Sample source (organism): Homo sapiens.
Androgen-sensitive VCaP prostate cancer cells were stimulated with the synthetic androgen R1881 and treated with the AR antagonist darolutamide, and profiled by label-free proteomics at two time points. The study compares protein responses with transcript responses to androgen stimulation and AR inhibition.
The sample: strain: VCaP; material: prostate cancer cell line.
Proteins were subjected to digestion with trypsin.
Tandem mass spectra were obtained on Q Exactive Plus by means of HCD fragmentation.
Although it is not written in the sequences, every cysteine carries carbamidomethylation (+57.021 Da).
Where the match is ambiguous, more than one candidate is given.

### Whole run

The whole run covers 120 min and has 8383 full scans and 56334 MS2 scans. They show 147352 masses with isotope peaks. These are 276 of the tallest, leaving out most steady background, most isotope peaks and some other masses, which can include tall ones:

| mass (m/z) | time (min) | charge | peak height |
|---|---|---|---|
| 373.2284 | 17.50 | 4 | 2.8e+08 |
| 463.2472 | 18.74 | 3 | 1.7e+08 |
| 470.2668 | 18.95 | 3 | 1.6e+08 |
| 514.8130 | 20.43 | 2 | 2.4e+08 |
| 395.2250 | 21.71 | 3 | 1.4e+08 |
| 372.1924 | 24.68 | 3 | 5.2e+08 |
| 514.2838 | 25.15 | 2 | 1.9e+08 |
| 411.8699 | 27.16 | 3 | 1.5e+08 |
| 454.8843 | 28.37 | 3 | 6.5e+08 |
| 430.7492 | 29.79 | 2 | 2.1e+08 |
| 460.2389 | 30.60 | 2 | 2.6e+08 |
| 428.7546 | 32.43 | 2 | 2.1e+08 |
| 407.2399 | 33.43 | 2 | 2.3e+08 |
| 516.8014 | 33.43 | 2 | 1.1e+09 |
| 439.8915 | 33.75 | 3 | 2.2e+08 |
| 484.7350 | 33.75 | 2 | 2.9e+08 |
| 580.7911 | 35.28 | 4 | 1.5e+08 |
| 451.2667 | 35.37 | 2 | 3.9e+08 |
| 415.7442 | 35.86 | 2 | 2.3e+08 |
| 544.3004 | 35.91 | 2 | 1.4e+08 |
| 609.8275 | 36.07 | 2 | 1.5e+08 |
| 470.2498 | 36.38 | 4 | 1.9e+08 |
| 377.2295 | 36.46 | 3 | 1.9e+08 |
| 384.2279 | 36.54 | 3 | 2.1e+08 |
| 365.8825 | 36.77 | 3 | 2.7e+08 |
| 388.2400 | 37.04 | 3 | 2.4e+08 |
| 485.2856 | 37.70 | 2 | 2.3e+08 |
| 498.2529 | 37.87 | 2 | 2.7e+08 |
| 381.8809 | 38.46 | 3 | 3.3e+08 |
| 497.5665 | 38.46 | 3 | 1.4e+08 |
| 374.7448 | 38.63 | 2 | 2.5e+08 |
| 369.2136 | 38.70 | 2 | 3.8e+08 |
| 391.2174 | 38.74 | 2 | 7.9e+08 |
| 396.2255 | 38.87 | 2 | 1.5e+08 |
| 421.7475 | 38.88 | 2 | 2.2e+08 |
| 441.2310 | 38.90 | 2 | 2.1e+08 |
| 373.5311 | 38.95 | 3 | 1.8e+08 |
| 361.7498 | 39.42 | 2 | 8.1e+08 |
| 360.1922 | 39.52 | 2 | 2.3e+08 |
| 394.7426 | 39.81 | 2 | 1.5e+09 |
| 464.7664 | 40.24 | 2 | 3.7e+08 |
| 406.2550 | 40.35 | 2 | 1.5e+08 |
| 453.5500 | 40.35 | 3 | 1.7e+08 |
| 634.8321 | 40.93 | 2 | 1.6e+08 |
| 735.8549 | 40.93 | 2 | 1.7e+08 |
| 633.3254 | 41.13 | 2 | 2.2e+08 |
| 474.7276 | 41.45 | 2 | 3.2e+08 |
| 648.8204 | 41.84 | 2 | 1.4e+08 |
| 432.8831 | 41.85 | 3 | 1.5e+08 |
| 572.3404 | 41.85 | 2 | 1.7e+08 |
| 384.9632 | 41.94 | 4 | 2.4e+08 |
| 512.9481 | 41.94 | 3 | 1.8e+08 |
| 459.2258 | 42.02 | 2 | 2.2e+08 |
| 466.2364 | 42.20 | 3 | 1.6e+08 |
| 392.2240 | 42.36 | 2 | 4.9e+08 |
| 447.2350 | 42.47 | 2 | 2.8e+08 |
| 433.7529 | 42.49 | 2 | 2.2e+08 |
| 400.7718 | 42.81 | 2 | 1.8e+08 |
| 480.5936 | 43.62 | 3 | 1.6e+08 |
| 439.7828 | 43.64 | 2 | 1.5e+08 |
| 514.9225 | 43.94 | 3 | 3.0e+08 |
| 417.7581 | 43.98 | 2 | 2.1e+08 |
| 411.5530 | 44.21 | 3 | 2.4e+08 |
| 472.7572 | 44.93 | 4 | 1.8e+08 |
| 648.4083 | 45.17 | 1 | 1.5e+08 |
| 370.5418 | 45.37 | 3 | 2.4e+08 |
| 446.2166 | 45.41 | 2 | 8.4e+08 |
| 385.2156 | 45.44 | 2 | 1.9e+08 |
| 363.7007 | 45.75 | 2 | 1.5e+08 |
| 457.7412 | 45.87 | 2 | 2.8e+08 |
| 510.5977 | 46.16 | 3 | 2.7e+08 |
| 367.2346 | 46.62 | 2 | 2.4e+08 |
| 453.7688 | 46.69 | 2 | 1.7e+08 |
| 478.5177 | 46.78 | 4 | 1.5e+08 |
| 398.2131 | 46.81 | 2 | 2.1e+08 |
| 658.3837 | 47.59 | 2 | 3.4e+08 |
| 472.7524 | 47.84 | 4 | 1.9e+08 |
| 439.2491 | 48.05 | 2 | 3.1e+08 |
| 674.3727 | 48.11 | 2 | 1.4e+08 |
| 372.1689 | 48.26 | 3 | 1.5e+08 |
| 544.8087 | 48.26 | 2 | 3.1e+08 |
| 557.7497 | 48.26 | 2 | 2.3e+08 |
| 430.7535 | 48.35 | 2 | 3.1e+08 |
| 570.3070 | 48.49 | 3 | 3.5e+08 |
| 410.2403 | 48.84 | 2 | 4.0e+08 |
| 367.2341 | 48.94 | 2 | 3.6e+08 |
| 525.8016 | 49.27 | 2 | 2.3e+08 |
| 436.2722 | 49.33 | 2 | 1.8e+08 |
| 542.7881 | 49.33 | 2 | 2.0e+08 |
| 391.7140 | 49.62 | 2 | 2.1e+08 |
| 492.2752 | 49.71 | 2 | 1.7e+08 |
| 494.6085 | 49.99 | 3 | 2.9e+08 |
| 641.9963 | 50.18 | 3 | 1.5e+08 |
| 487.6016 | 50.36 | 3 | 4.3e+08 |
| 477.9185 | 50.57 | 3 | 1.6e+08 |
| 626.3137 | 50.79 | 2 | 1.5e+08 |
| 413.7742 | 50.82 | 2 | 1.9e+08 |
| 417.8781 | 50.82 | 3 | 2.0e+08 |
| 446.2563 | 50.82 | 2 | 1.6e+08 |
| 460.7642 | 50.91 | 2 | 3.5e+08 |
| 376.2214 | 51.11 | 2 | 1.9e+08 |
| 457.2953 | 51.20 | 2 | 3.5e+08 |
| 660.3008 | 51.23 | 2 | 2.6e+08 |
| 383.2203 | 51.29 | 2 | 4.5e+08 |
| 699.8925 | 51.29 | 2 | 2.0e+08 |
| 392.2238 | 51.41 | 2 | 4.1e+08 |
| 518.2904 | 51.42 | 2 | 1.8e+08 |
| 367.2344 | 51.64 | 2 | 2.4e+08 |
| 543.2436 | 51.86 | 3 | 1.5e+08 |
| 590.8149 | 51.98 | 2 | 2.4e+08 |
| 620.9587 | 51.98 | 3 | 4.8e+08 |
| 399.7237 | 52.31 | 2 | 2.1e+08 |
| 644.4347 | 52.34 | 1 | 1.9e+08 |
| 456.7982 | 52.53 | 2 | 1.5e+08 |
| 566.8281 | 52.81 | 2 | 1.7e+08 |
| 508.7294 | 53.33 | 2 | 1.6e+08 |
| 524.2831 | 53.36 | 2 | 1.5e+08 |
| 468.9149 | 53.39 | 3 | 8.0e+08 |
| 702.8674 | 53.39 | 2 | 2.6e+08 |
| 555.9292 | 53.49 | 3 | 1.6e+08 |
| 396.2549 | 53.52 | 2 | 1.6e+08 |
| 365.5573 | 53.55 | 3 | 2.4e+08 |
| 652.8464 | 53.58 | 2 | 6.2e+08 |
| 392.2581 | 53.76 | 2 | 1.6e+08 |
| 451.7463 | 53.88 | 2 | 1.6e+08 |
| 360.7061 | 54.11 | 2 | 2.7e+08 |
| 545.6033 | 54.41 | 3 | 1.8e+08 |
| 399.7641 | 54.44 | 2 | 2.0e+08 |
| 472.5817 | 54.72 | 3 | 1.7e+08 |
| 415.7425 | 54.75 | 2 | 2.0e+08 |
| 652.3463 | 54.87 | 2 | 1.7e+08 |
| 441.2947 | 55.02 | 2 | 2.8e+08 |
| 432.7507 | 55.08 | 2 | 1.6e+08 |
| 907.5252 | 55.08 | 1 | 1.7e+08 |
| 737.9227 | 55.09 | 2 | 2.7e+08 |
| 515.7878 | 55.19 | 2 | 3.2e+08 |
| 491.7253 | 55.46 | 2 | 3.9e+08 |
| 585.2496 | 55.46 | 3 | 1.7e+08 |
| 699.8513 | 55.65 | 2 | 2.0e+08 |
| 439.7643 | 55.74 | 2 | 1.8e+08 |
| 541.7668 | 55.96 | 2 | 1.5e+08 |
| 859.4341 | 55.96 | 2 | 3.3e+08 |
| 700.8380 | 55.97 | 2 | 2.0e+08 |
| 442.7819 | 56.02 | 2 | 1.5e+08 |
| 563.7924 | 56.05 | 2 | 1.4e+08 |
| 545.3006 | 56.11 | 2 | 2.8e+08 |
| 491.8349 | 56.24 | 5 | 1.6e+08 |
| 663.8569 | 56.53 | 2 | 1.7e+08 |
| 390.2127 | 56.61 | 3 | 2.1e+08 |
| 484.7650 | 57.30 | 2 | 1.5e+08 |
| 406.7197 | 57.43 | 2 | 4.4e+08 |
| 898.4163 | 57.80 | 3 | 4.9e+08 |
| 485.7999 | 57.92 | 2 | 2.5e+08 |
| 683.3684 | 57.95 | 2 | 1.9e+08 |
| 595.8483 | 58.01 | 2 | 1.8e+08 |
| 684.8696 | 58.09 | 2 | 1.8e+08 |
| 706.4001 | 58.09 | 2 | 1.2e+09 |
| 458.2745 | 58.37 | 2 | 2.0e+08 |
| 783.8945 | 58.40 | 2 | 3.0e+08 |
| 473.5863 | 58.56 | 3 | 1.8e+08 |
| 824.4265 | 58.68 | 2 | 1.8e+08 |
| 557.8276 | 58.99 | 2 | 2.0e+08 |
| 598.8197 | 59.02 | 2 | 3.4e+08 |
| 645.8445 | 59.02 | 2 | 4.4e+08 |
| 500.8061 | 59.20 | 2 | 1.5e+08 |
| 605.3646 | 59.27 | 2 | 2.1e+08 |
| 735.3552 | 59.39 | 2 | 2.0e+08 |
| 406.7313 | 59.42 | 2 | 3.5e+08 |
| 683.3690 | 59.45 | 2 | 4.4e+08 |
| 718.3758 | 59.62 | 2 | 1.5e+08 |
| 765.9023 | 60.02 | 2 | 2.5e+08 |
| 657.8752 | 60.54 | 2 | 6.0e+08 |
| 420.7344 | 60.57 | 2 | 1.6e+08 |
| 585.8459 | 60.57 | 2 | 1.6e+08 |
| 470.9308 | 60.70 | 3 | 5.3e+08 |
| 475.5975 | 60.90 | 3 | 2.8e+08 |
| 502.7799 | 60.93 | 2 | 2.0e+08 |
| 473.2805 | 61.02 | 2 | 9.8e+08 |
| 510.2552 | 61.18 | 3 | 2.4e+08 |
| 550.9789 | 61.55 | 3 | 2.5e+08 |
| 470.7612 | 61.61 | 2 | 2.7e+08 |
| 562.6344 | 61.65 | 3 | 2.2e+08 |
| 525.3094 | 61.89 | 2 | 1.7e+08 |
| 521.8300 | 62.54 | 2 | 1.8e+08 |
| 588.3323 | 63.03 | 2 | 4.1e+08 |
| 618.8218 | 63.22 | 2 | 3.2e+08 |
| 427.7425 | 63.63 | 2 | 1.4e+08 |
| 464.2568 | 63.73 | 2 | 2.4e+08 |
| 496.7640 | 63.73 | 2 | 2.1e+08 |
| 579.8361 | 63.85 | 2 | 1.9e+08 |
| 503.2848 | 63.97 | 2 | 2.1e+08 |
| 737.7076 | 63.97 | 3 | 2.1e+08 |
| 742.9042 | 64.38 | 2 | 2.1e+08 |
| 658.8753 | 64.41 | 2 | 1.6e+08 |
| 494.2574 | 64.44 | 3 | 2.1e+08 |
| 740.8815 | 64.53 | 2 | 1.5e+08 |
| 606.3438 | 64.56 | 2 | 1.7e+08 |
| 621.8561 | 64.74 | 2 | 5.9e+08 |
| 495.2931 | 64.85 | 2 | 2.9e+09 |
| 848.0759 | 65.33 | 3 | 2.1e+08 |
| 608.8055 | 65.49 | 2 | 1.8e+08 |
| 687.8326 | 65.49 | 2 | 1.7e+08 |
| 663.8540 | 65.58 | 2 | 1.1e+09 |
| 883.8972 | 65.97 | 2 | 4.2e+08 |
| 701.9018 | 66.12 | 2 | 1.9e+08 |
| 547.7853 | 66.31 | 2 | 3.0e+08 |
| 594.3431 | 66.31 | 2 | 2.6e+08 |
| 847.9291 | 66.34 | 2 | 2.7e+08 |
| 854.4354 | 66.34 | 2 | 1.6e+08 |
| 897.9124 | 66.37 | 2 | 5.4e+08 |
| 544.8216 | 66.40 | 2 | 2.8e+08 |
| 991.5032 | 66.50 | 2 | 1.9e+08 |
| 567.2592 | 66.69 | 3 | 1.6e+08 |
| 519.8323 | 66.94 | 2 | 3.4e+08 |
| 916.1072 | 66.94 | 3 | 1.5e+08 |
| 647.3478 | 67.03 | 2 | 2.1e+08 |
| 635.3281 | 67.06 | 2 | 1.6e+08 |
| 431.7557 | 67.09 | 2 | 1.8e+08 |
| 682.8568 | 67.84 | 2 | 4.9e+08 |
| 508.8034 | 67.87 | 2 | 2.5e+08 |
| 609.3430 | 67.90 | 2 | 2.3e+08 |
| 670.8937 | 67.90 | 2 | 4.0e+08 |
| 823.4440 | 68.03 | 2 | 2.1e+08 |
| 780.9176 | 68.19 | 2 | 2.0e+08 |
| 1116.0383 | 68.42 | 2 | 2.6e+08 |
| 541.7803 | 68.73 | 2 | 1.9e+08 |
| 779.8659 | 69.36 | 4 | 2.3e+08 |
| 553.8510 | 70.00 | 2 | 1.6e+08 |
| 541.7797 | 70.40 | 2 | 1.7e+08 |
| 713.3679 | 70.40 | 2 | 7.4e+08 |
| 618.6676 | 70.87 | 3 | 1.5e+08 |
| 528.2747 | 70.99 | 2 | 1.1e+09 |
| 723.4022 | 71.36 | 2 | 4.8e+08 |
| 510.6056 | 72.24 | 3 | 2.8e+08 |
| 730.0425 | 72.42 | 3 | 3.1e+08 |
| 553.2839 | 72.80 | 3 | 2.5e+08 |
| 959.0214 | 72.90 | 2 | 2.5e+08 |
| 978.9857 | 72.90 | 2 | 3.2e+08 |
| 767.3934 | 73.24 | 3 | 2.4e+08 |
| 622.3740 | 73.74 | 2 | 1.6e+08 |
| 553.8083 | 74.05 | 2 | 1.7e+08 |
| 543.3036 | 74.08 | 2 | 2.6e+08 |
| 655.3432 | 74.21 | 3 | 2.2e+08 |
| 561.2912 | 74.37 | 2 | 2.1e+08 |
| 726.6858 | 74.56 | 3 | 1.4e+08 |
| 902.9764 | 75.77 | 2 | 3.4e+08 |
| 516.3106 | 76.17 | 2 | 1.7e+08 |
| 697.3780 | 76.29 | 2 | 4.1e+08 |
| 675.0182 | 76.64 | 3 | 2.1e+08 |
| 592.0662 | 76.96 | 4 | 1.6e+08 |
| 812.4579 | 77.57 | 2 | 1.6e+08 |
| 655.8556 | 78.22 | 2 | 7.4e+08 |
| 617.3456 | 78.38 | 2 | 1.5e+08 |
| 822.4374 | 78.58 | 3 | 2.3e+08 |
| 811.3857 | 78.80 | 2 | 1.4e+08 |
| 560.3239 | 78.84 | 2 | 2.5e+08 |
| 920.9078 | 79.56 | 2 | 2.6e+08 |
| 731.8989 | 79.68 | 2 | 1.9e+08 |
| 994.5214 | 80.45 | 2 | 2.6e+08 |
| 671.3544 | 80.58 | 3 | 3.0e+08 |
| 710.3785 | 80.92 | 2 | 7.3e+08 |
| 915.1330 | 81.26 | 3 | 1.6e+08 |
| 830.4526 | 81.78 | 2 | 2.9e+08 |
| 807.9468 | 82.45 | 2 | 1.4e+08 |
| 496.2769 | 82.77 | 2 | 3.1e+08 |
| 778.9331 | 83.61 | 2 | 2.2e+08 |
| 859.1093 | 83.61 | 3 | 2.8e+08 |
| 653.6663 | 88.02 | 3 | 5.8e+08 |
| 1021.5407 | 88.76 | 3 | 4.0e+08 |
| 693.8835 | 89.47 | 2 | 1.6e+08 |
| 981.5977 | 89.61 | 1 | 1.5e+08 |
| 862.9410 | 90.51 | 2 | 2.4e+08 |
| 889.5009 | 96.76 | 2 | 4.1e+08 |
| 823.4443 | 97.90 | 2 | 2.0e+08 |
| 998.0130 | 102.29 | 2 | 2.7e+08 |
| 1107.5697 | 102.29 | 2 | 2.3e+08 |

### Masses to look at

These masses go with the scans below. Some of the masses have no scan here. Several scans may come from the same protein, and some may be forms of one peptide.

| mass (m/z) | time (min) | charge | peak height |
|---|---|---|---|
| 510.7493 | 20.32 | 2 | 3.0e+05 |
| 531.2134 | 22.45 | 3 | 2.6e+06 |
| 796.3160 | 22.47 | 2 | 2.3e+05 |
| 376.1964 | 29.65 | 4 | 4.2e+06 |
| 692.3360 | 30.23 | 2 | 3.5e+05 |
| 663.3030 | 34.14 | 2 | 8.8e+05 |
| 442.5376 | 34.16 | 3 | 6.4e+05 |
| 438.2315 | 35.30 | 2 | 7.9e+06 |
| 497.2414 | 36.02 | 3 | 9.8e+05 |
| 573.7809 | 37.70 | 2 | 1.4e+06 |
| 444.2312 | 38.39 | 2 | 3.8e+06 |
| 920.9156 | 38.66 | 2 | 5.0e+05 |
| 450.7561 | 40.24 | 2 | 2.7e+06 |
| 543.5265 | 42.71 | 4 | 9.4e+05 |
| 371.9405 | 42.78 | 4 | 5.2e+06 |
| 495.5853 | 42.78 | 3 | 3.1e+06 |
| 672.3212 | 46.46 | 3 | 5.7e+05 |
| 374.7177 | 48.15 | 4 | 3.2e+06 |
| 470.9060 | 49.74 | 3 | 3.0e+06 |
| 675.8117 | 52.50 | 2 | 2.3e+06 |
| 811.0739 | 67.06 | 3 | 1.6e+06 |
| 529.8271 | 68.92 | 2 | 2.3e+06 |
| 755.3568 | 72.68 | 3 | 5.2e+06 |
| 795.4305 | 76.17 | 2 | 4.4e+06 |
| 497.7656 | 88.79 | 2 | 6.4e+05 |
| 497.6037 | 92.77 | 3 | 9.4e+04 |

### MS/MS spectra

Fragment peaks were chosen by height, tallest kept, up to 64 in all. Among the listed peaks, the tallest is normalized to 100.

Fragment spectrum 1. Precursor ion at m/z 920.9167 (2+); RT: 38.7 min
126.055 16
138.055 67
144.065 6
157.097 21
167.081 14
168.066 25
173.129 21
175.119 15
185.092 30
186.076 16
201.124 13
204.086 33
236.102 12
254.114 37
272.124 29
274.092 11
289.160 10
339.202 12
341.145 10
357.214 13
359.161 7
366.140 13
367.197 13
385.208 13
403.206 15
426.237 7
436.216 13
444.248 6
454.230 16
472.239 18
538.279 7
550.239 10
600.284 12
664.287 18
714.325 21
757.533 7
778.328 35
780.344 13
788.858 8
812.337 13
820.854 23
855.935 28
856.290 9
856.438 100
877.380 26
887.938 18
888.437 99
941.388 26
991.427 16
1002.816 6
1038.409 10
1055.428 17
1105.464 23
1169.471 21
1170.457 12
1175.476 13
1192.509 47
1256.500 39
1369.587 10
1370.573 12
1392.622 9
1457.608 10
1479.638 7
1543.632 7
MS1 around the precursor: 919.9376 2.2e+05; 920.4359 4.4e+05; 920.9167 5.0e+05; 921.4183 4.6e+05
Suggested sequence: ISPSSLSNNYNNM[Oxidation]NNR
Probability correct: 99%
Protein: Ubiquitin carboxyl-terminal hydrolase 15 (USP15, Q9Y4E8)
Ion assignments: a2 at 173.129, y1 at 175.119, b2 at 201.124, int. SPS-H2O at 254.114, int. SPS at 272.124, y2 at 289.160, a4 at 357.214, b4-H2O at 367.197, b4 at 385.208, y3 at 403.206, b5-H2O at 454.230, b5 at 472.239, y4 at 550.239, y5-CH4SO at 600.284, y5 at 664.287, y6-CH4SO at 714.325, y6 at 778.328, y14-CH4SO(2+) at 788.858, y14-NH3(2+) at 812.337, y14(2+) at 820.854, y7 at 941.388, y8-CH4SO at 991.427, y8-NH3 at 1038.409, y8 at 1055.428, y9 at 1169.471, y10-CH4SO at 1192.509, y10 at 1256.500, y11 at 1369.587, y12-CH4SO at 1392.622, y13 at 1543.632

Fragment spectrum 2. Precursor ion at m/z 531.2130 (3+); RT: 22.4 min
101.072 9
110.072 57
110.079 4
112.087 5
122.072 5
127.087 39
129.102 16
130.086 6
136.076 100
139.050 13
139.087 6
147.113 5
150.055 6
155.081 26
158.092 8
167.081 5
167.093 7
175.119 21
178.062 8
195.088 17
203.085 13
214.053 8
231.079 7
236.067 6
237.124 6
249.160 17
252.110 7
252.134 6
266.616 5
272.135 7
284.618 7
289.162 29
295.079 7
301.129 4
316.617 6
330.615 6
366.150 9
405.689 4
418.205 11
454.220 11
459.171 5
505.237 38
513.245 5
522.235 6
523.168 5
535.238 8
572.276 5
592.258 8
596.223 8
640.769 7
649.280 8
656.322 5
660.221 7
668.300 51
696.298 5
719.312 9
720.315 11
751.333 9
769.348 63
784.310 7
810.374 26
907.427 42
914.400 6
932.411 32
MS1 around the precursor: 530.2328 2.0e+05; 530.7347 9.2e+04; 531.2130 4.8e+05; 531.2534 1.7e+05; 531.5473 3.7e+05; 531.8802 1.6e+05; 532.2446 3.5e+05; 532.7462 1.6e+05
Suggested sequence: M[Oxidation]M[Oxidation]NGGHYTYSENR
Probability correct: 99%
Protein: Parkinson disease protein 7 (PARK7, Q99497)
Ion assignments: imm H at 110.072, imm R-NH3 at 112.087, imm Y at 136.076, y1-NH3 at 158.092, int. GH-CO at 167.093, y1 at 175.119, int. GH at 195.088, b2-CH4SO at 231.079, int. GGH at 252.110, y2-NH3 at 272.135, y2 at 289.162, b2 at 295.079, int. HY at 301.129, b6(2+) at 330.615, int. NGGH at 366.150, y3 at 418.205, y4 at 505.237, b5 at 523.168, y8(2+) at 535.238, y10(2+) at 592.258, b6-CH4SO at 596.223, y11-NH3(2+) at 640.769, y11(2+) at 649.280, b6 at 660.221, y5 at 668.300, y6-H2O at 751.333, y6 at 769.348, y7-H2O at 914.400, y7 at 932.411

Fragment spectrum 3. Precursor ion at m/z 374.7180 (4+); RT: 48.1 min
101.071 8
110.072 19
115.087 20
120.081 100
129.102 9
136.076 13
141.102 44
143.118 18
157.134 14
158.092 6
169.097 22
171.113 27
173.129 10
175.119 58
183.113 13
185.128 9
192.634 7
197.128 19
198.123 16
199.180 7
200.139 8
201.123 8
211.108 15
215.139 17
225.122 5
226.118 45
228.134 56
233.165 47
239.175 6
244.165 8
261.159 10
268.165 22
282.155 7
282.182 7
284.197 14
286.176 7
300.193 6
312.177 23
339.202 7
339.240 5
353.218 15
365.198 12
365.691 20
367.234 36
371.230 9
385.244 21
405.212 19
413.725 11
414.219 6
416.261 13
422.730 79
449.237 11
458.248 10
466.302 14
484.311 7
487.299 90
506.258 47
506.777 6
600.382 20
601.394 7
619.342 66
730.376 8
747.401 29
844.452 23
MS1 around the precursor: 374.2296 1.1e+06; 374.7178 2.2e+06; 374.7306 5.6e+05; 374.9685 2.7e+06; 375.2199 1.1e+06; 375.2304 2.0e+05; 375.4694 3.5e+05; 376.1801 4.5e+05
Suggested sequence: VAITVPAPQLGHHR
Probability correct: 99%
Protein: Phosphatidylinositol 3,4,5-trisphosphate 5-phosphatase 2 (INPPL1, O15357)
Ion assignments: imm Q at 101.071, imm H at 110.072, int. PA-CO at 141.102, a2 at 143.118, int. AI-CO at 157.134, y1-NH3 at 158.092, int. PA at 169.097, b2 at 171.113, int. TV-CO at 173.129, y1 at 175.119, int. TV-H2O at 183.113, int. AI at 185.128, int. VP at 197.128, int. PQ-CO at 198.123, int. TV at 201.123, int. IT at 215.139, y3(2+) at 225.122, int. PQ at 226.118, int. VPA at 268.165, y7(3+) at 282.155, b3 at 284.197, int. AIT at 286.176, y2 at 312.177, int. PQL at 339.202, y6-NH3(2+) at 365.691, b4-H2O at 367.234, b4 at 385.244, y7-NH3(2+) at 414.219, y7(2+) at 422.730, y3 at 449.237, y8(2+) at 458.248, b5-H2O at 466.302, b5 at 484.311, y4 at 506.258, y9(2+) at 506.777, y5 at 619.342, y6-NH3 at 730.376, y6 at 747.401, y7 at 844.452

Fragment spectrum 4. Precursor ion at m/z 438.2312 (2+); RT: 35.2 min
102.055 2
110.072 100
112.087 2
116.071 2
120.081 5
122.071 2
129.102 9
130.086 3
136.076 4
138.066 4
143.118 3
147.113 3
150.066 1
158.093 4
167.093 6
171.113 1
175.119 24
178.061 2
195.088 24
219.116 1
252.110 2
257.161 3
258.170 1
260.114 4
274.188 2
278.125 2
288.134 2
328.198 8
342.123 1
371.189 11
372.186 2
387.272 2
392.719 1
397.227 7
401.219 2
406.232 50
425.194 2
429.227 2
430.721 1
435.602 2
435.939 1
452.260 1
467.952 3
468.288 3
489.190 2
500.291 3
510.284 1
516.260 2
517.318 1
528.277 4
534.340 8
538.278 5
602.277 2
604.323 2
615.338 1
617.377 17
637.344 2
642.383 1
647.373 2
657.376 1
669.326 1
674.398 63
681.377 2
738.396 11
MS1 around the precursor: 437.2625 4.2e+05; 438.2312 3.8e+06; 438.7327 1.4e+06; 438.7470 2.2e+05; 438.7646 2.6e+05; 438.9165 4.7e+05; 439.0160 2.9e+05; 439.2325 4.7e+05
Suggested sequence: HGM[Oxidation]FLVR
Probability correct: 99%
Protein: Crk-like protein (CRKL, P46109)
Ion assignments: imm H at 110.072, imm R-NH3 at 112.087, imm F at 120.081, y1-NH3 at 158.093, a2 at 167.093, y1 at 175.119, b2 at 195.088, y2-NH3 at 257.161, y2 at 274.188, b3-CH4SO at 278.125, b3 at 342.123, y3 at 387.272, p-CH4SO(2+) at 406.232, b4-CH4SO at 425.194, p-H2O(2+) at 429.227, b4 at 489.190, y4-NH3 at 517.318, y4 at 534.340, b5-CH4SO at 538.278, b5 at 602.277, y5-CH4SO at 617.377, b6-CH4SO at 637.344, y6-CH4SO at 674.398, y5 at 681.377, y6 at 738.396

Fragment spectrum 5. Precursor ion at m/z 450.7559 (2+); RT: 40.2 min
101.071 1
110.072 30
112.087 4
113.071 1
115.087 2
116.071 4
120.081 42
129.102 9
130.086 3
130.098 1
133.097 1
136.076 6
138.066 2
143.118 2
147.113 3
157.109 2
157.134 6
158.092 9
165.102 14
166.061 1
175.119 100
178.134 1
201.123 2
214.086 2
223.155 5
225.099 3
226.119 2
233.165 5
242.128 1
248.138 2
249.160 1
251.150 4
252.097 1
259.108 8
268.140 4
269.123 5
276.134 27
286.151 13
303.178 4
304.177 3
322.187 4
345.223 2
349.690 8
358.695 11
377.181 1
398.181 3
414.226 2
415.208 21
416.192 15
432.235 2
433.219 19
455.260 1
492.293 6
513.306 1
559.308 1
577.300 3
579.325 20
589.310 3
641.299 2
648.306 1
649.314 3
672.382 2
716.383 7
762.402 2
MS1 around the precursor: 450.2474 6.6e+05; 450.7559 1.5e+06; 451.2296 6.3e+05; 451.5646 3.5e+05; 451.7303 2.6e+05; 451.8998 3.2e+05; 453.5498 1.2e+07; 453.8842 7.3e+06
Suggested sequence: ALHSFGIR
Probability correct: 99%
Protein: Tubulin-specific chaperone cofactor E-like protein (TBCEL, Q5QJ74)
Ion assignments: imm H at 110.072, imm R-NH3 at 112.087, imm F at 120.081, y1-H2O at 157.109, a2 at 157.134, y1-NH3 at 158.092, y1 at 175.119, int. LH-CO at 223.155, int. HS at 225.099, int. LH at 251.150, b3-H2O at 304.177, b3 at 322.187, y3 at 345.223, y6-H2O(2+) at 349.690, y6(2+) at 358.695, y4 at 492.293, y5 at 579.325, y6 at 716.383

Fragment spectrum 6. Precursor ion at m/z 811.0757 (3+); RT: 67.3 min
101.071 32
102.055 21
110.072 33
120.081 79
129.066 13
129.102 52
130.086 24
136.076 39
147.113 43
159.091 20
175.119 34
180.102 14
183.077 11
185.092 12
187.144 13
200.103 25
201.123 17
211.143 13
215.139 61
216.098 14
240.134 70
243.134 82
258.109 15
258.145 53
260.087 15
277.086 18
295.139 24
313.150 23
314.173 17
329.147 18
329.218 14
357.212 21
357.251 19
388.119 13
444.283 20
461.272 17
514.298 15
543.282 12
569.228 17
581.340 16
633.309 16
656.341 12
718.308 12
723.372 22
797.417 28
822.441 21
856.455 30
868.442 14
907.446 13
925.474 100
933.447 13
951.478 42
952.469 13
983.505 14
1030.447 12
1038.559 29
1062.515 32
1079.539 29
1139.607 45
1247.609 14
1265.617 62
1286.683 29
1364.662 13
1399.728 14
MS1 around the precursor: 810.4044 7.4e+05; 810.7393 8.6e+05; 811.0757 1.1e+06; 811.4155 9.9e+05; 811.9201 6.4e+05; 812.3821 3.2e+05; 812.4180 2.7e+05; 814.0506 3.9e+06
Suggested sequence: LEAQEM[Oxidation]PSQLFTLGASEHSPLK isolated at M+2
Probability correct: 99%
Protein: Nectin-2 (NECTIN2, Q92692)
Ion assignments: imm Q at 101.071, imm E at 102.055, imm H at 110.072, imm F at 120.081, int. GA at 129.066, y1-H2O at 129.102, y1-NH3 at 130.086, y1 at 147.113, int. PS at 185.092, int. AQ at 200.103, int. PL at 211.143, a2 at 215.139, int. SQ at 216.098, b2 at 243.134, int. QE at 258.109, int. EM[Oxidation] at 277.086, int. PSQ-H2O at 295.139, int. PSQ at 313.150, b3 at 314.173, int. EAQ at 329.147, y3 at 357.251, y4 at 444.283, y5 at 581.340, b6 at 718.308, y7 at 797.417, y16(2+) at 856.455, y8 at 868.442, y9 at 925.474, b9 at 1030.447, y10 at 1038.559, b10-CH4SO at 1079.539, y11 at 1139.607, y12 at 1286.683

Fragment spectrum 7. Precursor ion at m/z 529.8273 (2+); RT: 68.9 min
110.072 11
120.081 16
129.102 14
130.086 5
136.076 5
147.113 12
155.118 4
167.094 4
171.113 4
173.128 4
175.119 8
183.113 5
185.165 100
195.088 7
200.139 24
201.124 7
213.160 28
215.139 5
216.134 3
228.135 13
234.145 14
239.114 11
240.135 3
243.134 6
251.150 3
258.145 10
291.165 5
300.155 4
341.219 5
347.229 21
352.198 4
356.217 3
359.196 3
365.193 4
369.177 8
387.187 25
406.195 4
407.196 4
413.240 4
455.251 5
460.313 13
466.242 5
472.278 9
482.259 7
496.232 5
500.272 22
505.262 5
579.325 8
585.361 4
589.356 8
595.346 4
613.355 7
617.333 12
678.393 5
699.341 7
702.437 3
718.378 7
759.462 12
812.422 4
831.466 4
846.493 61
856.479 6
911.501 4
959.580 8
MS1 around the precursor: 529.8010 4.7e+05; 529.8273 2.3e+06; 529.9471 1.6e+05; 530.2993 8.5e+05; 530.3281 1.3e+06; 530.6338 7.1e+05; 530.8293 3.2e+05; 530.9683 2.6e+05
Suggested sequence: VLSGLEILSK
Probability correct: 99%
Protein: Phosphatidylinositol 3,4,5-trisphosphate 5-phosphatase 2 (INPPL1, O15357)
Ion assignments: y1-H2O at 129.102, y1-NH3 at 130.086, y1 at 147.113, int. GL at 171.113, int. LS-CO at 173.128, int. LS-H2O at 183.113, a2 at 185.165, int. LS at 201.124, b2 at 213.160, int. LE-CO at 215.139, y2-H2O at 216.134, y2 at 234.145, int. LSG-H2O at 240.135, int. LE at 243.134, int. LSG at 258.145, int. GLE at 300.155, y3 at 347.229, int. LEI at 356.217, int. SGLE at 387.187, int. GLEI at 413.240, y4 at 460.313, y5 at 589.356, y6 at 702.437, y7 at 759.462, y8 at 846.493, y9 at 959.580

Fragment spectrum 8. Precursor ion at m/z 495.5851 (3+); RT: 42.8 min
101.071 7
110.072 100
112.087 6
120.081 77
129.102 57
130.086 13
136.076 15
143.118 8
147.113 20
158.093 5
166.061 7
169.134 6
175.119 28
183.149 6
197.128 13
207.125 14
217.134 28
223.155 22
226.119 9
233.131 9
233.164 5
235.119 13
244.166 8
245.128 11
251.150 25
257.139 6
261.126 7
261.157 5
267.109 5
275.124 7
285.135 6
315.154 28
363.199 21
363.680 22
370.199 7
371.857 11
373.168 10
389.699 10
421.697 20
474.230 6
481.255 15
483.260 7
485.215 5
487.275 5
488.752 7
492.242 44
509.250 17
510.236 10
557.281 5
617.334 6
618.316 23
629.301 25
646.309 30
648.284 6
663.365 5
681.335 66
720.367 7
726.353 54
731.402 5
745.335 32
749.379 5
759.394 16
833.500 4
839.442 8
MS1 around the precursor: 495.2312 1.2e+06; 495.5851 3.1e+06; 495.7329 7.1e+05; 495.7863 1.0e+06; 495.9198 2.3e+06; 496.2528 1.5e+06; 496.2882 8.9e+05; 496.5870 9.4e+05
Suggested sequence: [Gln->pyro-Glu]-QLFHHLPHETSR
Probability correct: 99%
Protein: E3 SUMO-protein ligase RanBP2 (RANBP2, P49792)
Ion assignments: imm Q at 101.071, imm H at 110.072, imm R-NH3 at 112.087, imm F at 120.081, y1-NH3 at 158.093, y1 at 175.119, a2 at 197.128, int. PH-CO at 207.125, int. HL-CO at 223.155, int. PH at 235.119, y2-NH3 at 245.128, int. HL at 251.150, int. FH-CO at 257.139, int. HE at 267.109, int. HH at 275.124, int. FH at 285.135, y5(2+) at 315.154, y3 at 363.199, y6(2+) at 363.680, y9(3+) at 371.857, y4-H2O at 474.230, a4 at 481.255, y8(2+) at 488.752, y4 at 492.242, b4 at 509.250, y9(2+) at 557.281, a5 at 618.316, y5 at 629.301, b5 at 646.309, y6 at 726.353, a6 at 731.402, b6 at 759.394, y7 at 839.442

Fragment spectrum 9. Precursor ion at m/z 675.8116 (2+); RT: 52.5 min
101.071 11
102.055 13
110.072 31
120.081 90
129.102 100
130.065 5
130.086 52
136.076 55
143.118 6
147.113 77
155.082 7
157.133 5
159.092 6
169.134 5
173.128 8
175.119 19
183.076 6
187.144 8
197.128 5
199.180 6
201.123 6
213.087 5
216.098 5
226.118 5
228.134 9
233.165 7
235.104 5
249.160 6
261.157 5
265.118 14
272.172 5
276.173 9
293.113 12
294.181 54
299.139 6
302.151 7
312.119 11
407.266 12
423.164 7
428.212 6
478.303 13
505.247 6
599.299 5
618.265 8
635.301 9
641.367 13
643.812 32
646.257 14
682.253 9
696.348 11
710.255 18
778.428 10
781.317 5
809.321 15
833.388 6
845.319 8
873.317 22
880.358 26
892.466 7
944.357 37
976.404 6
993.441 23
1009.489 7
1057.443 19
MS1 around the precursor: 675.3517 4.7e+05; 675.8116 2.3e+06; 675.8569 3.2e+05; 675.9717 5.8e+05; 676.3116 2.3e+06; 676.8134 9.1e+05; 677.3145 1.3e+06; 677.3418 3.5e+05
Suggested sequence: [Gln->pyro-Glu]-QAEM[Oxidation]NHYALFK
Probability correct: 99%
Protein: Protein Njmu-R1 (C17orf75, Q9HAS0)
Ion assignments: imm Q at 101.071, imm E at 102.055, imm H at 110.072, imm F at 120.081, y1-H2O at 129.102, y1-NH3 at 130.086, imm Y at 136.076, y1 at 147.113, a2 at 155.082, b2 at 183.076, y2-H2O at 276.173, y2 at 294.181, b3 at 312.119, y3 at 407.266, y4 at 478.303, y5 at 641.367, p-CH4SO(2+) at 643.812, b6-CH4SO at 646.257, b6 at 710.255, y6 at 778.428, b7-CH4SO at 809.321, a7 at 845.319, b7 at 873.317, b8-CH4SO at 880.358, y7 at 892.466, b8 at 944.357, b9-CH4SO at 993.441, b9 at 1057.443

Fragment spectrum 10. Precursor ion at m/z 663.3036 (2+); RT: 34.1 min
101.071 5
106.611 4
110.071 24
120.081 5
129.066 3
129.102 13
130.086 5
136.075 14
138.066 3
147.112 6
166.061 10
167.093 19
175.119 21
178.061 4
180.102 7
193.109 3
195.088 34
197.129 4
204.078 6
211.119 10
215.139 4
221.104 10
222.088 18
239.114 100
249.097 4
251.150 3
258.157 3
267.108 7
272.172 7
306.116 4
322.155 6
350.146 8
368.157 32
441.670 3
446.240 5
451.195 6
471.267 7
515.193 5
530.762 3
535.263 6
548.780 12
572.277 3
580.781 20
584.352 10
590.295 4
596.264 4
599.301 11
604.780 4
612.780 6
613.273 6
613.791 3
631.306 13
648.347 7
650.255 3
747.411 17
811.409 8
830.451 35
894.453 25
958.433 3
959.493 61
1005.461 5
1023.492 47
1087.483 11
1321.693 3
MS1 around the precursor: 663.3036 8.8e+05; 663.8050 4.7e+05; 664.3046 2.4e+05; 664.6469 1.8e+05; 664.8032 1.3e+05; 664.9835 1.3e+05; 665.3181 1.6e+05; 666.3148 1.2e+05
Suggested sequence: THEM[Oxidation]YLNVM[Oxidation]R
Probability correct: 99%
Protein: Phosphatidylinositol 3-kinase catalytic subunit type 3 (PIK3C3, Q8NEB9)
Ion assignments: imm H at 110.071, imm Y at 136.075, y1 at 175.119, a2 at 211.119, b2-H2O at 221.104, b2 at 239.114, y2-CH4SO at 258.157, y2 at 322.155, b3-H2O at 350.146, b3 at 368.157, b4-CH4SO at 451.195, y4-CH4SO at 471.267, b4 at 515.193, y4 at 535.263, y9-CH4SO(2+) at 580.781, y5-CH4SO at 584.352, y9(2+) at 612.780, p-CH4SO(2+) at 631.306, y5 at 648.347, y6-CH4SO at 747.411, y6 at 811.409, y7-CH4SO at 894.453, y7 at 958.433, y8-CH4SO at 1023.492, y8 at 1087.483

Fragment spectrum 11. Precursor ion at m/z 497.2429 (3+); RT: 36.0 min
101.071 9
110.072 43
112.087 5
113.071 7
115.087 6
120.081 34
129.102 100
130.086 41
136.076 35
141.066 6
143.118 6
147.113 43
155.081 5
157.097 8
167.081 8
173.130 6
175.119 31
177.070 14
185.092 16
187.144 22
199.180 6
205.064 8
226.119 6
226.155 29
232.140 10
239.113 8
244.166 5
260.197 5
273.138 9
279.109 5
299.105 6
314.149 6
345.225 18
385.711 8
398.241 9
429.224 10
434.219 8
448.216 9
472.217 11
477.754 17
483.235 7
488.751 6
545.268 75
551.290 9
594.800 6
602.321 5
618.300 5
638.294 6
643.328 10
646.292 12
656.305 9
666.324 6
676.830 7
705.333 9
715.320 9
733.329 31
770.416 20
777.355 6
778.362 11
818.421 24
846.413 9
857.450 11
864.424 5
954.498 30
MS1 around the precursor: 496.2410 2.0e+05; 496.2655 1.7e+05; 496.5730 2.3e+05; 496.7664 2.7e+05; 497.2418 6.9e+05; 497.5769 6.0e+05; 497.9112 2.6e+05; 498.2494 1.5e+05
Suggested sequence: M[Oxidation]GPSFPSPKPGSER
Probability correct: 99%
Protein: Nectin-2 (NECTIN2, Q92692)
Ion assignments: imm R-NH3 at 112.087, imm F at 120.081, b2-CH4SO at 141.066, y1 at 175.119, a2 at 177.070, b2 at 205.064, y5(2+) at 273.138, y7(2+) at 385.711, y8(2+) at 429.224, y4 at 448.216, b5-CH4SO at 472.217, y9(2+) at 477.754, y5 at 545.268, y10(2+) at 551.290, y11(2+) at 594.800, y12(2+) at 643.328, b7-CH4SO at 656.305, y7 at 770.416, y8 at 857.450, y9 at 954.498

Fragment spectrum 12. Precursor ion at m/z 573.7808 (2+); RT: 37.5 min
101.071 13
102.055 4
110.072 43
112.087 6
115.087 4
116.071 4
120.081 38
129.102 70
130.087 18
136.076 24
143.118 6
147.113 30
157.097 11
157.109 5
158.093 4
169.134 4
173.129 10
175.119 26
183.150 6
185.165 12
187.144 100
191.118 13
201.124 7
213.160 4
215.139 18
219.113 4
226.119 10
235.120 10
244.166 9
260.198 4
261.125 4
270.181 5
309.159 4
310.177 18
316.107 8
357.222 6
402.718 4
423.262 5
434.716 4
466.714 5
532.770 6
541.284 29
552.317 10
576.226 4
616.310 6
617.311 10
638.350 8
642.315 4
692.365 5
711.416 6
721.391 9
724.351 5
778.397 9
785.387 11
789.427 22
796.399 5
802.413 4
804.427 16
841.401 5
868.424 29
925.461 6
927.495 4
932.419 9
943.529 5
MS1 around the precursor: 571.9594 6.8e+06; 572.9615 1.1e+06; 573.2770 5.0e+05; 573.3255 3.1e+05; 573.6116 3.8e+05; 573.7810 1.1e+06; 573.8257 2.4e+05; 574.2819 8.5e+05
Suggested sequence: TLM[Oxidation]M[Oxidation]NTLYK
Probability correct: 99%
Protein: Inner nuclear membrane protein Man1 (LEMD3, Q9Y2U8)
Ion assignments: y1-H2O at 129.102, y1-NH3 at 130.087, imm Y at 136.076, y1 at 147.113, a2 at 187.144, b2 at 215.139, y2 at 310.177, y3 at 423.262, y7-CH4SO(2+) at 434.716, y7(2+) at 466.714, y5 at 638.350, y6-CH4SO at 721.391, y6 at 785.387, y7-CH4SO at 868.424, y7 at 932.419

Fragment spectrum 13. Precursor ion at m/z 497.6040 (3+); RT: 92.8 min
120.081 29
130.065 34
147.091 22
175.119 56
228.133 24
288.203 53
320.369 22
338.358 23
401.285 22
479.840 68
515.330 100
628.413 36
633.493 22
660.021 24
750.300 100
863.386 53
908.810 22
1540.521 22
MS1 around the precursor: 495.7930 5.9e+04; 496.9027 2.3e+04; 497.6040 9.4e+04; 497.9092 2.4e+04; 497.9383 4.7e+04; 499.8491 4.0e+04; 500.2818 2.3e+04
Suggested sequence: DTFRDDLLNLLR
Probability correct: 99%
Protein: Unconventional myosin-X (MYO10, Q9HD67)
Ion assignments: imm F at 120.081, y1 at 175.119, int. LN at 228.133, y2 at 288.203, y3 at 401.285, y4 at 515.330, y5 at 628.413, b6 at 750.300, b7 at 863.386

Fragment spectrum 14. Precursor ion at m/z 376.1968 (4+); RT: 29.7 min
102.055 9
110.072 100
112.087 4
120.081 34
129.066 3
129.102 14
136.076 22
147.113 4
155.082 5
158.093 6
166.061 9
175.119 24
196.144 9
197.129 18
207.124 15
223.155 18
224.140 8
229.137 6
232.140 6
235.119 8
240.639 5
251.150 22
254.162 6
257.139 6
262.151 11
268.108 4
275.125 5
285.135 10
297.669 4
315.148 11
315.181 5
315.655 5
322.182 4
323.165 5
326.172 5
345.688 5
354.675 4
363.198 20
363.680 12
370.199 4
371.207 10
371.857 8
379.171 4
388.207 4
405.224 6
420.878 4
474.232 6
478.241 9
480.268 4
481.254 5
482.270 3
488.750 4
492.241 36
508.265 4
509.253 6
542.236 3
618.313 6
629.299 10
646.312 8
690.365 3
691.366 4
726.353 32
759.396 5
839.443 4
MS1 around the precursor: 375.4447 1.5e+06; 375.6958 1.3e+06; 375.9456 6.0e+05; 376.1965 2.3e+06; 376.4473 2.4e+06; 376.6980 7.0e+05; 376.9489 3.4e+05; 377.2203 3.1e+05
Against scan 8, this peptide measures about 17.02 Da heavier. The peaks in common include scan 8's y3, y4, y5, y6, y6(2+), y7, y8(2+) and y9(3+).
Suggested sequence: QLFHHLPHETSR
Probability correct: 99%
Protein: E3 SUMO-protein ligase RanBP2 (RANBP2, P49792)
Ion assignments: imm E at 102.055, imm H at 110.072, imm R-NH3 at 112.087, imm F at 120.081, y1-NH3 at 158.093, y1 at 175.119, int. PH-CO at 207.124, int. HL-CO at 223.155, b2-H2O at 224.140, int. PH at 235.119, int. HL at 251.150, int. FH-CO at 257.139, y2 at 262.151, int. HH at 275.125, int. FH at 285.135, b5-H2O(2+) at 323.165, y8(3+) at 326.172, y6-H2O(2+) at 354.675, y3 at 363.198, y6(2+) at 363.680, b3-H2O at 371.207, y9(3+) at 371.857, int. HHL at 388.207, y10(3+) at 420.878, y4-H2O at 474.232, y8(2+) at 488.750, y4 at 492.241, b4-H2O at 508.265, b4-NH3 at 509.253, y5 at 629.299, b5-NH3 at 646.312, y6 at 726.353, b6-NH3 at 759.396, y7 at 839.443

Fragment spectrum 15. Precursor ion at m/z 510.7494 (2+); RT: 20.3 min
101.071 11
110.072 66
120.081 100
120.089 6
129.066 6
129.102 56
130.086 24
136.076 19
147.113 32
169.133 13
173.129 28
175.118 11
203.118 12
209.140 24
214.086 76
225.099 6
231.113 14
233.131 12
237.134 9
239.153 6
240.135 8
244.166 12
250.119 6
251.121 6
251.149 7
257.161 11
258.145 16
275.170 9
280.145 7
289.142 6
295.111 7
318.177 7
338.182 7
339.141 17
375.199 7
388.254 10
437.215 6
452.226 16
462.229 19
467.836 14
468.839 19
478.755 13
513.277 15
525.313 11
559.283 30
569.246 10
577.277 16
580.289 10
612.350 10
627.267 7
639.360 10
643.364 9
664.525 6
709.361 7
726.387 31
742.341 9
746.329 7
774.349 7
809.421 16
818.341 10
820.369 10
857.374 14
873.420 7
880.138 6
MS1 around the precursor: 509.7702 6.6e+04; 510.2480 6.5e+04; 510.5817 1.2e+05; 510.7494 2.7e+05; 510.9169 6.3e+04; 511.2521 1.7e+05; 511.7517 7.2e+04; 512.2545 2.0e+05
Suggested sequence: FM[Oxidation]NSHLQK
Probability correct: 90%
Ion assignments: imm Q at 101.071, imm H at 110.072, imm F at 120.081, y1-H2O at 129.102, y1-NH3 at 130.086, y1 at 147.113, b2-CH4SO at 231.113, y2-H2O at 257.161, y2-NH3 at 258.145, y2 at 275.170, b2 at 295.111, int. SHL at 338.182, int. NSH at 339.141, y3 at 388.254, y7(2+) at 437.215, int. NSHL at 452.226, y4 at 525.313, b5-CH4SO at 569.246, y5 at 612.350, y6-NH3 at 709.361, y6 at 726.387, b6 at 746.329, y7-CH4SO at 809.421, y7 at 873.420

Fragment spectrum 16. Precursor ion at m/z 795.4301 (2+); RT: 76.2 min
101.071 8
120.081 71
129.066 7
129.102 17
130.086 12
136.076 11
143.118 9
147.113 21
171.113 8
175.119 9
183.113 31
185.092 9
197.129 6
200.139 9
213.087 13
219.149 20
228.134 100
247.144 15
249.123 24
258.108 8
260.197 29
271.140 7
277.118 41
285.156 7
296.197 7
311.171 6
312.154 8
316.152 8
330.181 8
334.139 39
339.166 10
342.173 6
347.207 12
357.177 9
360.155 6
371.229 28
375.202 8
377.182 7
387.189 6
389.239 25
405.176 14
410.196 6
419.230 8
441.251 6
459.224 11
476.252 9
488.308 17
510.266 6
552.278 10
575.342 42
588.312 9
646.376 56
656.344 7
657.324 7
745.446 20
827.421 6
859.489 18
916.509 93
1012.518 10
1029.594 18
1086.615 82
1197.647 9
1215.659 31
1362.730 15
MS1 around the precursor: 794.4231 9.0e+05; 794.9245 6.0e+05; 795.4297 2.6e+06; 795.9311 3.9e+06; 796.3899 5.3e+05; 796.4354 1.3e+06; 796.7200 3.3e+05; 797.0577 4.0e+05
Suggested sequence: GAVFEGLGNVASVELK
Probability correct: 99%
Protein: Protein Njmu-R1 (C17orf75, Q9HAS0)
Ion assignments: a2 at 101.071, imm F at 120.081, b2 at 129.066, y1-H2O at 129.102, y1-NH3 at 130.086, int. AV-CO at 143.118, y1 at 147.113, int. AV at 171.113, a3 at 200.139, int. VF-CO at 219.149, b3 at 228.134, int. VF at 247.144, int. FE-CO at 249.123, y2 at 260.197, int. GNV at 271.140, int. FE at 277.118, int. LGN at 285.156, int. SVE at 316.152, int. FEG at 334.139, a4 at 347.207, int. EGLG at 357.177, y3-H2O at 371.229, b4 at 375.202, int. ASVE at 387.189, y3 at 389.239, y4 at 488.308, y5 at 575.342, y6 at 646.376, b7-H2O at 656.344, y7 at 745.446, y8 at 859.489, y9 at 916.509, y10 at 1029.594, y11 at 1086.615, y12-H2O at 1197.647, y12 at 1215.659, y13 at 1362.730

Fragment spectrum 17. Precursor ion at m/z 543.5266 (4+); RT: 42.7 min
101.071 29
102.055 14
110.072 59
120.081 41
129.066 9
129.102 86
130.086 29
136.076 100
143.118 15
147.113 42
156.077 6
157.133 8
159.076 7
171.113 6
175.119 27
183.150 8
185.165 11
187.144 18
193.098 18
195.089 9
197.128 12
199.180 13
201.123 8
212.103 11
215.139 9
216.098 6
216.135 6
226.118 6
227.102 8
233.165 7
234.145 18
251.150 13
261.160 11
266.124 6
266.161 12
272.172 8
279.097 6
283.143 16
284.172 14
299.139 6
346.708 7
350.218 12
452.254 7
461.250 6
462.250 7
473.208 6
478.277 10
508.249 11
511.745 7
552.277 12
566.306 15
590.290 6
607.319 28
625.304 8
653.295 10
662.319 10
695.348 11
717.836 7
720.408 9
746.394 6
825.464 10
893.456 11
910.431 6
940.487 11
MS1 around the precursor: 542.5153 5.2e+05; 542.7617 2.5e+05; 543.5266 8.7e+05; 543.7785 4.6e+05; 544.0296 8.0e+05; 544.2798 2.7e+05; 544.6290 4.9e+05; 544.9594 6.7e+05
Suggested sequence: VLHQELQGYYDNADKLHK
Probability correct: 99%
Protein: Angiomotin-like protein 1 (AMOTL1, Q8IY63)
Ion assignments: imm Q at 101.071, imm E at 102.055, imm H at 110.072, y1-H2O at 129.102, y1-NH3 at 130.086, imm Y at 136.076, y1 at 147.113, a2 at 185.165, y2-H2O at 266.161, y2 at 284.172, b3 at 350.218, b4-NH3 at 461.250, b4 at 478.277, int. LHQE at 508.249, y9(2+) at 552.277, b5-NH3 at 590.290, b5 at 607.319, y10-NH3(2+) at 625.304, y11(2+) at 662.319, y12-NH3(2+) at 717.836, b6 at 720.408, y7 at 825.464, y8 at 940.487

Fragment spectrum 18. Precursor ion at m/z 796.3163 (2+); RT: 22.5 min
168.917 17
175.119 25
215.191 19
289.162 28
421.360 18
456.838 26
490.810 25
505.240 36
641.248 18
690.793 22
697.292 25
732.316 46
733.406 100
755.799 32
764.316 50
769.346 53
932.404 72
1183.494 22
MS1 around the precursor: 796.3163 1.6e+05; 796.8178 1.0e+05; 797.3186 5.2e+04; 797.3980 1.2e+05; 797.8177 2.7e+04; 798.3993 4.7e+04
Same neutral mass as scan 2, in a different charge state and at about the same time. Shared peaks include that scan's y1, y2, y4, y6 and y7.
Suggested sequence: M[Oxidation]M[Oxidation]NGGHYTYSENR
Probability correct: 99%
Protein: Parkinson disease protein 7 (PARK7, Q99497)
Ion assignments: y1 at 175.119, y2 at 289.162, y4 at 505.240, p-CH4SO(2+) at 764.316, y6 at 769.346, y7 at 932.404, y10 at 1183.494

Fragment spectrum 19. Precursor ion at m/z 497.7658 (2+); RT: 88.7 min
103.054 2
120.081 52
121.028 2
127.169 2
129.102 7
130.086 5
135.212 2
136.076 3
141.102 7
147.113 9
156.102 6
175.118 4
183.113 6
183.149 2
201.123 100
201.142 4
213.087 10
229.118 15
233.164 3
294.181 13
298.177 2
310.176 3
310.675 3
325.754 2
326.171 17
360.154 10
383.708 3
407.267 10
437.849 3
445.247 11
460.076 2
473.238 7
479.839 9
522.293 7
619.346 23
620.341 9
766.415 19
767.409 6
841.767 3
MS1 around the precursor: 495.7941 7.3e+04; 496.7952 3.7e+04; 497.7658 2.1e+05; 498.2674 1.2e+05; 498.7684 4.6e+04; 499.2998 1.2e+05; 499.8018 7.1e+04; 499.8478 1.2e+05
Suggested sequence: DIFPDLFK
Probability correct: 99%
Protein: Non-structural maintenance of chromosomes element 3 homolog (NSMCE3, Q96MG7)
Ion assignments: imm F at 120.081, y1-H2O at 129.102, y1-NH3 at 130.086, y1 at 147.113, a2 at 201.123, int. PD at 213.087, b2 at 229.118, y2 at 294.181, y5(2+) at 310.176, int. PDL at 326.171, int. FPD at 360.154, y6(2+) at 383.708, y3 at 407.267, a4 at 445.247, b4 at 473.238, y4 at 522.293, y5 at 619.346, y6 at 766.415

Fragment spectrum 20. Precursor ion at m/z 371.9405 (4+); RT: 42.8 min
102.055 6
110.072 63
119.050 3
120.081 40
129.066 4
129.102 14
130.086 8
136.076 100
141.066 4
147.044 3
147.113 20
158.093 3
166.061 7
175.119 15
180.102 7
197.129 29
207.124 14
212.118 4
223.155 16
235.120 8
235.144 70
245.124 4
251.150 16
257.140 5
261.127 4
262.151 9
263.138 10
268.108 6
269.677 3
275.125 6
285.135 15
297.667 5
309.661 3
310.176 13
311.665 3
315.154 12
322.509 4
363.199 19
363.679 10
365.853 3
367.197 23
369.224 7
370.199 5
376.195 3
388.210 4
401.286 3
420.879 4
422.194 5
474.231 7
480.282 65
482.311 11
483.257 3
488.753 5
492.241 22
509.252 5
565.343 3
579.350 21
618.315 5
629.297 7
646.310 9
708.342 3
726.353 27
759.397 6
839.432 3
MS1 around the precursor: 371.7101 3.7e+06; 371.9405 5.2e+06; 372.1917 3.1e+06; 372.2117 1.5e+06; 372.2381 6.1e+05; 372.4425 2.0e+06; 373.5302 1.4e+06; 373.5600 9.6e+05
The same neutral mass as scan 8, in a different charge state and at about the same time. Shared peaks include that scan's y3, y4, y5, y5(2+), y6, y6(2+), y7 and y8(2+).
Suggested sequence: [Gln->pyro-Glu]-QLFHHLPHETSR
Probability correct: 99%
Protein: E3 SUMO-protein ligase RanBP2 (RANBP2, P49792)
Ion assignments: imm E at 102.055, imm H at 110.072, imm F at 120.081, y1-NH3 at 158.093, y1 at 175.119, a2 at 197.129, y2-NH3 at 245.124, y2 at 262.151, y5(2+) at 315.154, y3 at 363.199, y6(2+) at 363.679, int. HHL at 388.210, y10(3+) at 420.879, int. FHH at 422.194, y4-H2O at 474.231, y8(2+) at 488.753, y4 at 492.241, b4 at 509.252, a5 at 618.315, y5 at 629.297, b5 at 646.310, y6-H2O at 708.342, y6 at 726.353, b6 at 759.397, y7 at 839.432

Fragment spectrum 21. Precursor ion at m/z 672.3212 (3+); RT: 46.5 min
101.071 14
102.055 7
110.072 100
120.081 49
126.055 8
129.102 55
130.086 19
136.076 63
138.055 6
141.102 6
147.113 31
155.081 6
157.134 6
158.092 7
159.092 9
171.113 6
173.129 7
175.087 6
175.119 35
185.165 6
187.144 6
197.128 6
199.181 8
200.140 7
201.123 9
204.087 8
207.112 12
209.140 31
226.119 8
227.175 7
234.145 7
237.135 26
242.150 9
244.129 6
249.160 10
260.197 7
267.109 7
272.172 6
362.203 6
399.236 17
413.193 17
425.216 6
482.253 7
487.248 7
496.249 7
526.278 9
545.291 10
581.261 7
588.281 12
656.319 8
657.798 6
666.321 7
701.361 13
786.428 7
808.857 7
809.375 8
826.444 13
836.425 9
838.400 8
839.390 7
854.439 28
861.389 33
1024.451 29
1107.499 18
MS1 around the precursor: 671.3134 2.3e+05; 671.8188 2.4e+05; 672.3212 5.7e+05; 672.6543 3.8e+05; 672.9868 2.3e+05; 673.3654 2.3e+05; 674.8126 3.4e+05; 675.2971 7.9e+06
Suggested sequence: RLEPPSSSHYCLYSYR
Probability correct: 99%
Protein: Protein Njmu-R1 (C17orf75, Q9HAS0)
Ion assignments: imm E at 102.055, imm H at 110.072, imm Y at 136.076, y1-NH3 at 158.092, y1 at 175.119, b3 at 399.236, y3 at 425.216, b9-H2O(2+) at 487.248, b9(2+) at 496.249, y8(2+) at 581.261, y4 at 588.281, b11(2+) at 657.798, p-H2O(3+) at 666.321, y5 at 701.361, y13(2+) at 808.857, a8 at 826.444, b8-H2O at 836.425, b14(2+) at 839.390, b8 at 854.439, y6 at 861.389, y7 at 1024.451

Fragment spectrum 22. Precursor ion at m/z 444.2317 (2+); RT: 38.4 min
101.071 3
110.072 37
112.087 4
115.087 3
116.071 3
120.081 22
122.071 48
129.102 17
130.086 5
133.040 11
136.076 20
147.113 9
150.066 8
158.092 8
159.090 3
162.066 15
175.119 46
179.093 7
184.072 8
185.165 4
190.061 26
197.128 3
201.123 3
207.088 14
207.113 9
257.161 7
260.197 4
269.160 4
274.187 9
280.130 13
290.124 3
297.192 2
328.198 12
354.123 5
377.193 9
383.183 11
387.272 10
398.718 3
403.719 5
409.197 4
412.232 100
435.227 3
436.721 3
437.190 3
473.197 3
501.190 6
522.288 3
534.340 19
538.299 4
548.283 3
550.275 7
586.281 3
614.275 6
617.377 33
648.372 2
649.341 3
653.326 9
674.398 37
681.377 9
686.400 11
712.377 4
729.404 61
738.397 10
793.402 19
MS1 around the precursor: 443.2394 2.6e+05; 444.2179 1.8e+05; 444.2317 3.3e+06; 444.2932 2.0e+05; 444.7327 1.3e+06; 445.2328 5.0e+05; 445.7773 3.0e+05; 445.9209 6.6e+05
Relative to scan 4, the neutral mass is about 12.00 Da heavier. The peaks in common include that scan's y1, y2, y3 and y4. Moved by the same mass: scan 4's b3 to 354.123, b4 to 501.190, b5 to 614.275.
Suggested sequence: [Formyl]-HGMFLVR
Probability correct: 85%
Protein: Crk-like protein (CRKL, P46109)
Ion assignments: imm H at 110.072, imm R-NH3 at 112.087, imm F at 120.081, y1-NH3 at 158.092, y1 at 175.119, y2-NH3 at 257.161, y2 at 274.187, b3 at 354.123, y3 at 387.272, p-H2O(2+) at 435.227, a4 at 473.197, b4 at 501.190, y4 at 534.340, a5 at 586.281, b5 at 614.275

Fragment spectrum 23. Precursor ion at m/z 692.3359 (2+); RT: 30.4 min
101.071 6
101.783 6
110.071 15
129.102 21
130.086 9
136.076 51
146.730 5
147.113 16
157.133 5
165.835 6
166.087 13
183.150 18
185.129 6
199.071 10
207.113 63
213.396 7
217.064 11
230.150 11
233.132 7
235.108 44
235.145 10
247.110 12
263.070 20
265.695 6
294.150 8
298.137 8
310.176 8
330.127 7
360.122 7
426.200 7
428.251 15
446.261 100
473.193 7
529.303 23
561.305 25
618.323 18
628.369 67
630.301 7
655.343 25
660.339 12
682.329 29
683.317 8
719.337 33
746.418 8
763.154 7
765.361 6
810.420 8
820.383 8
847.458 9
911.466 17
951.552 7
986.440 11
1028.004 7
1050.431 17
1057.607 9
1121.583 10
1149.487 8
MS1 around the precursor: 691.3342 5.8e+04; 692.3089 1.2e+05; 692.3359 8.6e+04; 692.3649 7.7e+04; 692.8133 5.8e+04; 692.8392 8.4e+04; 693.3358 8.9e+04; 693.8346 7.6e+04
Suggested sequence: M[Oxidation]DPLTKPM[Oxidation]QYK
Probability correct: 99%
Protein: Ubiquitin carboxyl-terminal hydrolase 15 (USP15, Q9Y4E8)
Ion assignments: imm Q at 101.071, y1-H2O at 129.102, y1-NH3 at 130.086, imm Y at 136.076, y1 at 147.113, b2-CH4SO at 199.071, b2 at 263.070, y2 at 310.176, b3 at 360.122, y9-CH4SO(2+) at 529.303, y9(2+) at 561.305, y5-CH4SO at 618.323, p-CH4SO(2+) at 660.339, y5 at 682.329, y6-CH4SO at 746.418, y6 at 810.420, y7 at 911.466, y9-CH4SO at 1057.607

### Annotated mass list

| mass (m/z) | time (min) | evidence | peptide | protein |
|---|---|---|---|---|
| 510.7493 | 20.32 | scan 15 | FM[Oxidation]NSHLQK | - |
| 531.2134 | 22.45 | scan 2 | M[Oxidation]M[Oxidation]NGGHYTYSENR | PARK7 |
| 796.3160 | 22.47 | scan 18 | M[Oxidation]M[Oxidation]NGGHYTYSENR | PARK7 |
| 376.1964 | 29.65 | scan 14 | QLFHHLPHETSR | RANBP2 |
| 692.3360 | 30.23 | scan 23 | M[Oxidation]DPLTKPM[Oxidation]QYK | USP15 |
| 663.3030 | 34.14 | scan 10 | THEM[Oxidation]YLNVM[Oxidation]R | PIK3C3 |
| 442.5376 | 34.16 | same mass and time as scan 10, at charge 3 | THEM[Oxidation]YLNVM[Oxidation]R | PIK3C3 |
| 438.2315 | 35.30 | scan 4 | HGM[Oxidation]FLVR | CRKL |
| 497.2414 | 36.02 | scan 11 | M[Oxidation]GPSFPSPKPGSER | NECTIN2 |
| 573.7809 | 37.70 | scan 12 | TLM[Oxidation]M[Oxidation]NTLYK | LEMD3 |
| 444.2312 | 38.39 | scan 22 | [Formyl]-HGMFLVR | CRKL |
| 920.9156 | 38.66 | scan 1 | ISPSSLSNNYNNM[Oxidation]NNR | USP15 |
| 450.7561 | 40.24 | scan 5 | ALHSFGIR | TBCEL |
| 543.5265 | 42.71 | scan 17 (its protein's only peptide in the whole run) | VLHQELQGYYDNADKLHK | AMOTL1 (rests on one peptide) |
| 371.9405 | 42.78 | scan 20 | [Gln->pyro-Glu]-QLFHHLPHETSR | RANBP2 |
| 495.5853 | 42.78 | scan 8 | [Gln->pyro-Glu]-QLFHHLPHETSR | RANBP2 |
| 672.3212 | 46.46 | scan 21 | RLEPPSSSHYCLYSYR | C17orf75 |
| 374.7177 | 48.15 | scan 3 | VAITVPAPQLGHHR | INPPL1 |
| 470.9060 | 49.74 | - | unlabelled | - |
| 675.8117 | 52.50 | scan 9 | [Gln->pyro-Glu]-QAEM[Oxidation]NHYALFK | C17orf75 |
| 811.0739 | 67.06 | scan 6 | LEAQEM[Oxidation]PSQLFTLGASEHSPLK isolated at M+2 | NECTIN2 |
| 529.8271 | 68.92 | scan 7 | VLSGLEILSK | INPPL1 |
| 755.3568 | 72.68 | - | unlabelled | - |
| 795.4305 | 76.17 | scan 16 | GAVFEGLGNVASVELK | C17orf75 |
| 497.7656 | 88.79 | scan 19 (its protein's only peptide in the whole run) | DIFPDLFK | NSMCE3 (rests on one peptide) |
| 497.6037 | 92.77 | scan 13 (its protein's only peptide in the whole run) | DTFRDDLLNLLR | MYO10 (rests on one peptide) |

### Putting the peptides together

- Scans 1 and 23: 2 peptides of Ubiquitin carboxyl-terminal hydrolase 15 (USP15, Q9Y4E8). These scans cover residues 241-256 and 483-493 of its 981 residues.
- Scans 3 and 7: 2 peptides of Phosphatidylinositol 3,4,5-trisphosphate 5-phosphatase 2 (INPPL1, O15357). These scans cover residues 225-234 and 1017-1030 of its 1258 residues.
- Scans 6 and 11: 2 peptides of Nectin-2 (NECTIN2, Q92692). These scans cover residues 89-102 and 415-436 of its 538 residues.
- Scans 9, 16 and 21: 3 peptides of Protein Njmu-R1 (C17orf75, Q9HAS0). These scans cover residues 29-44, 101-116 and 339-349 of its 396 residues.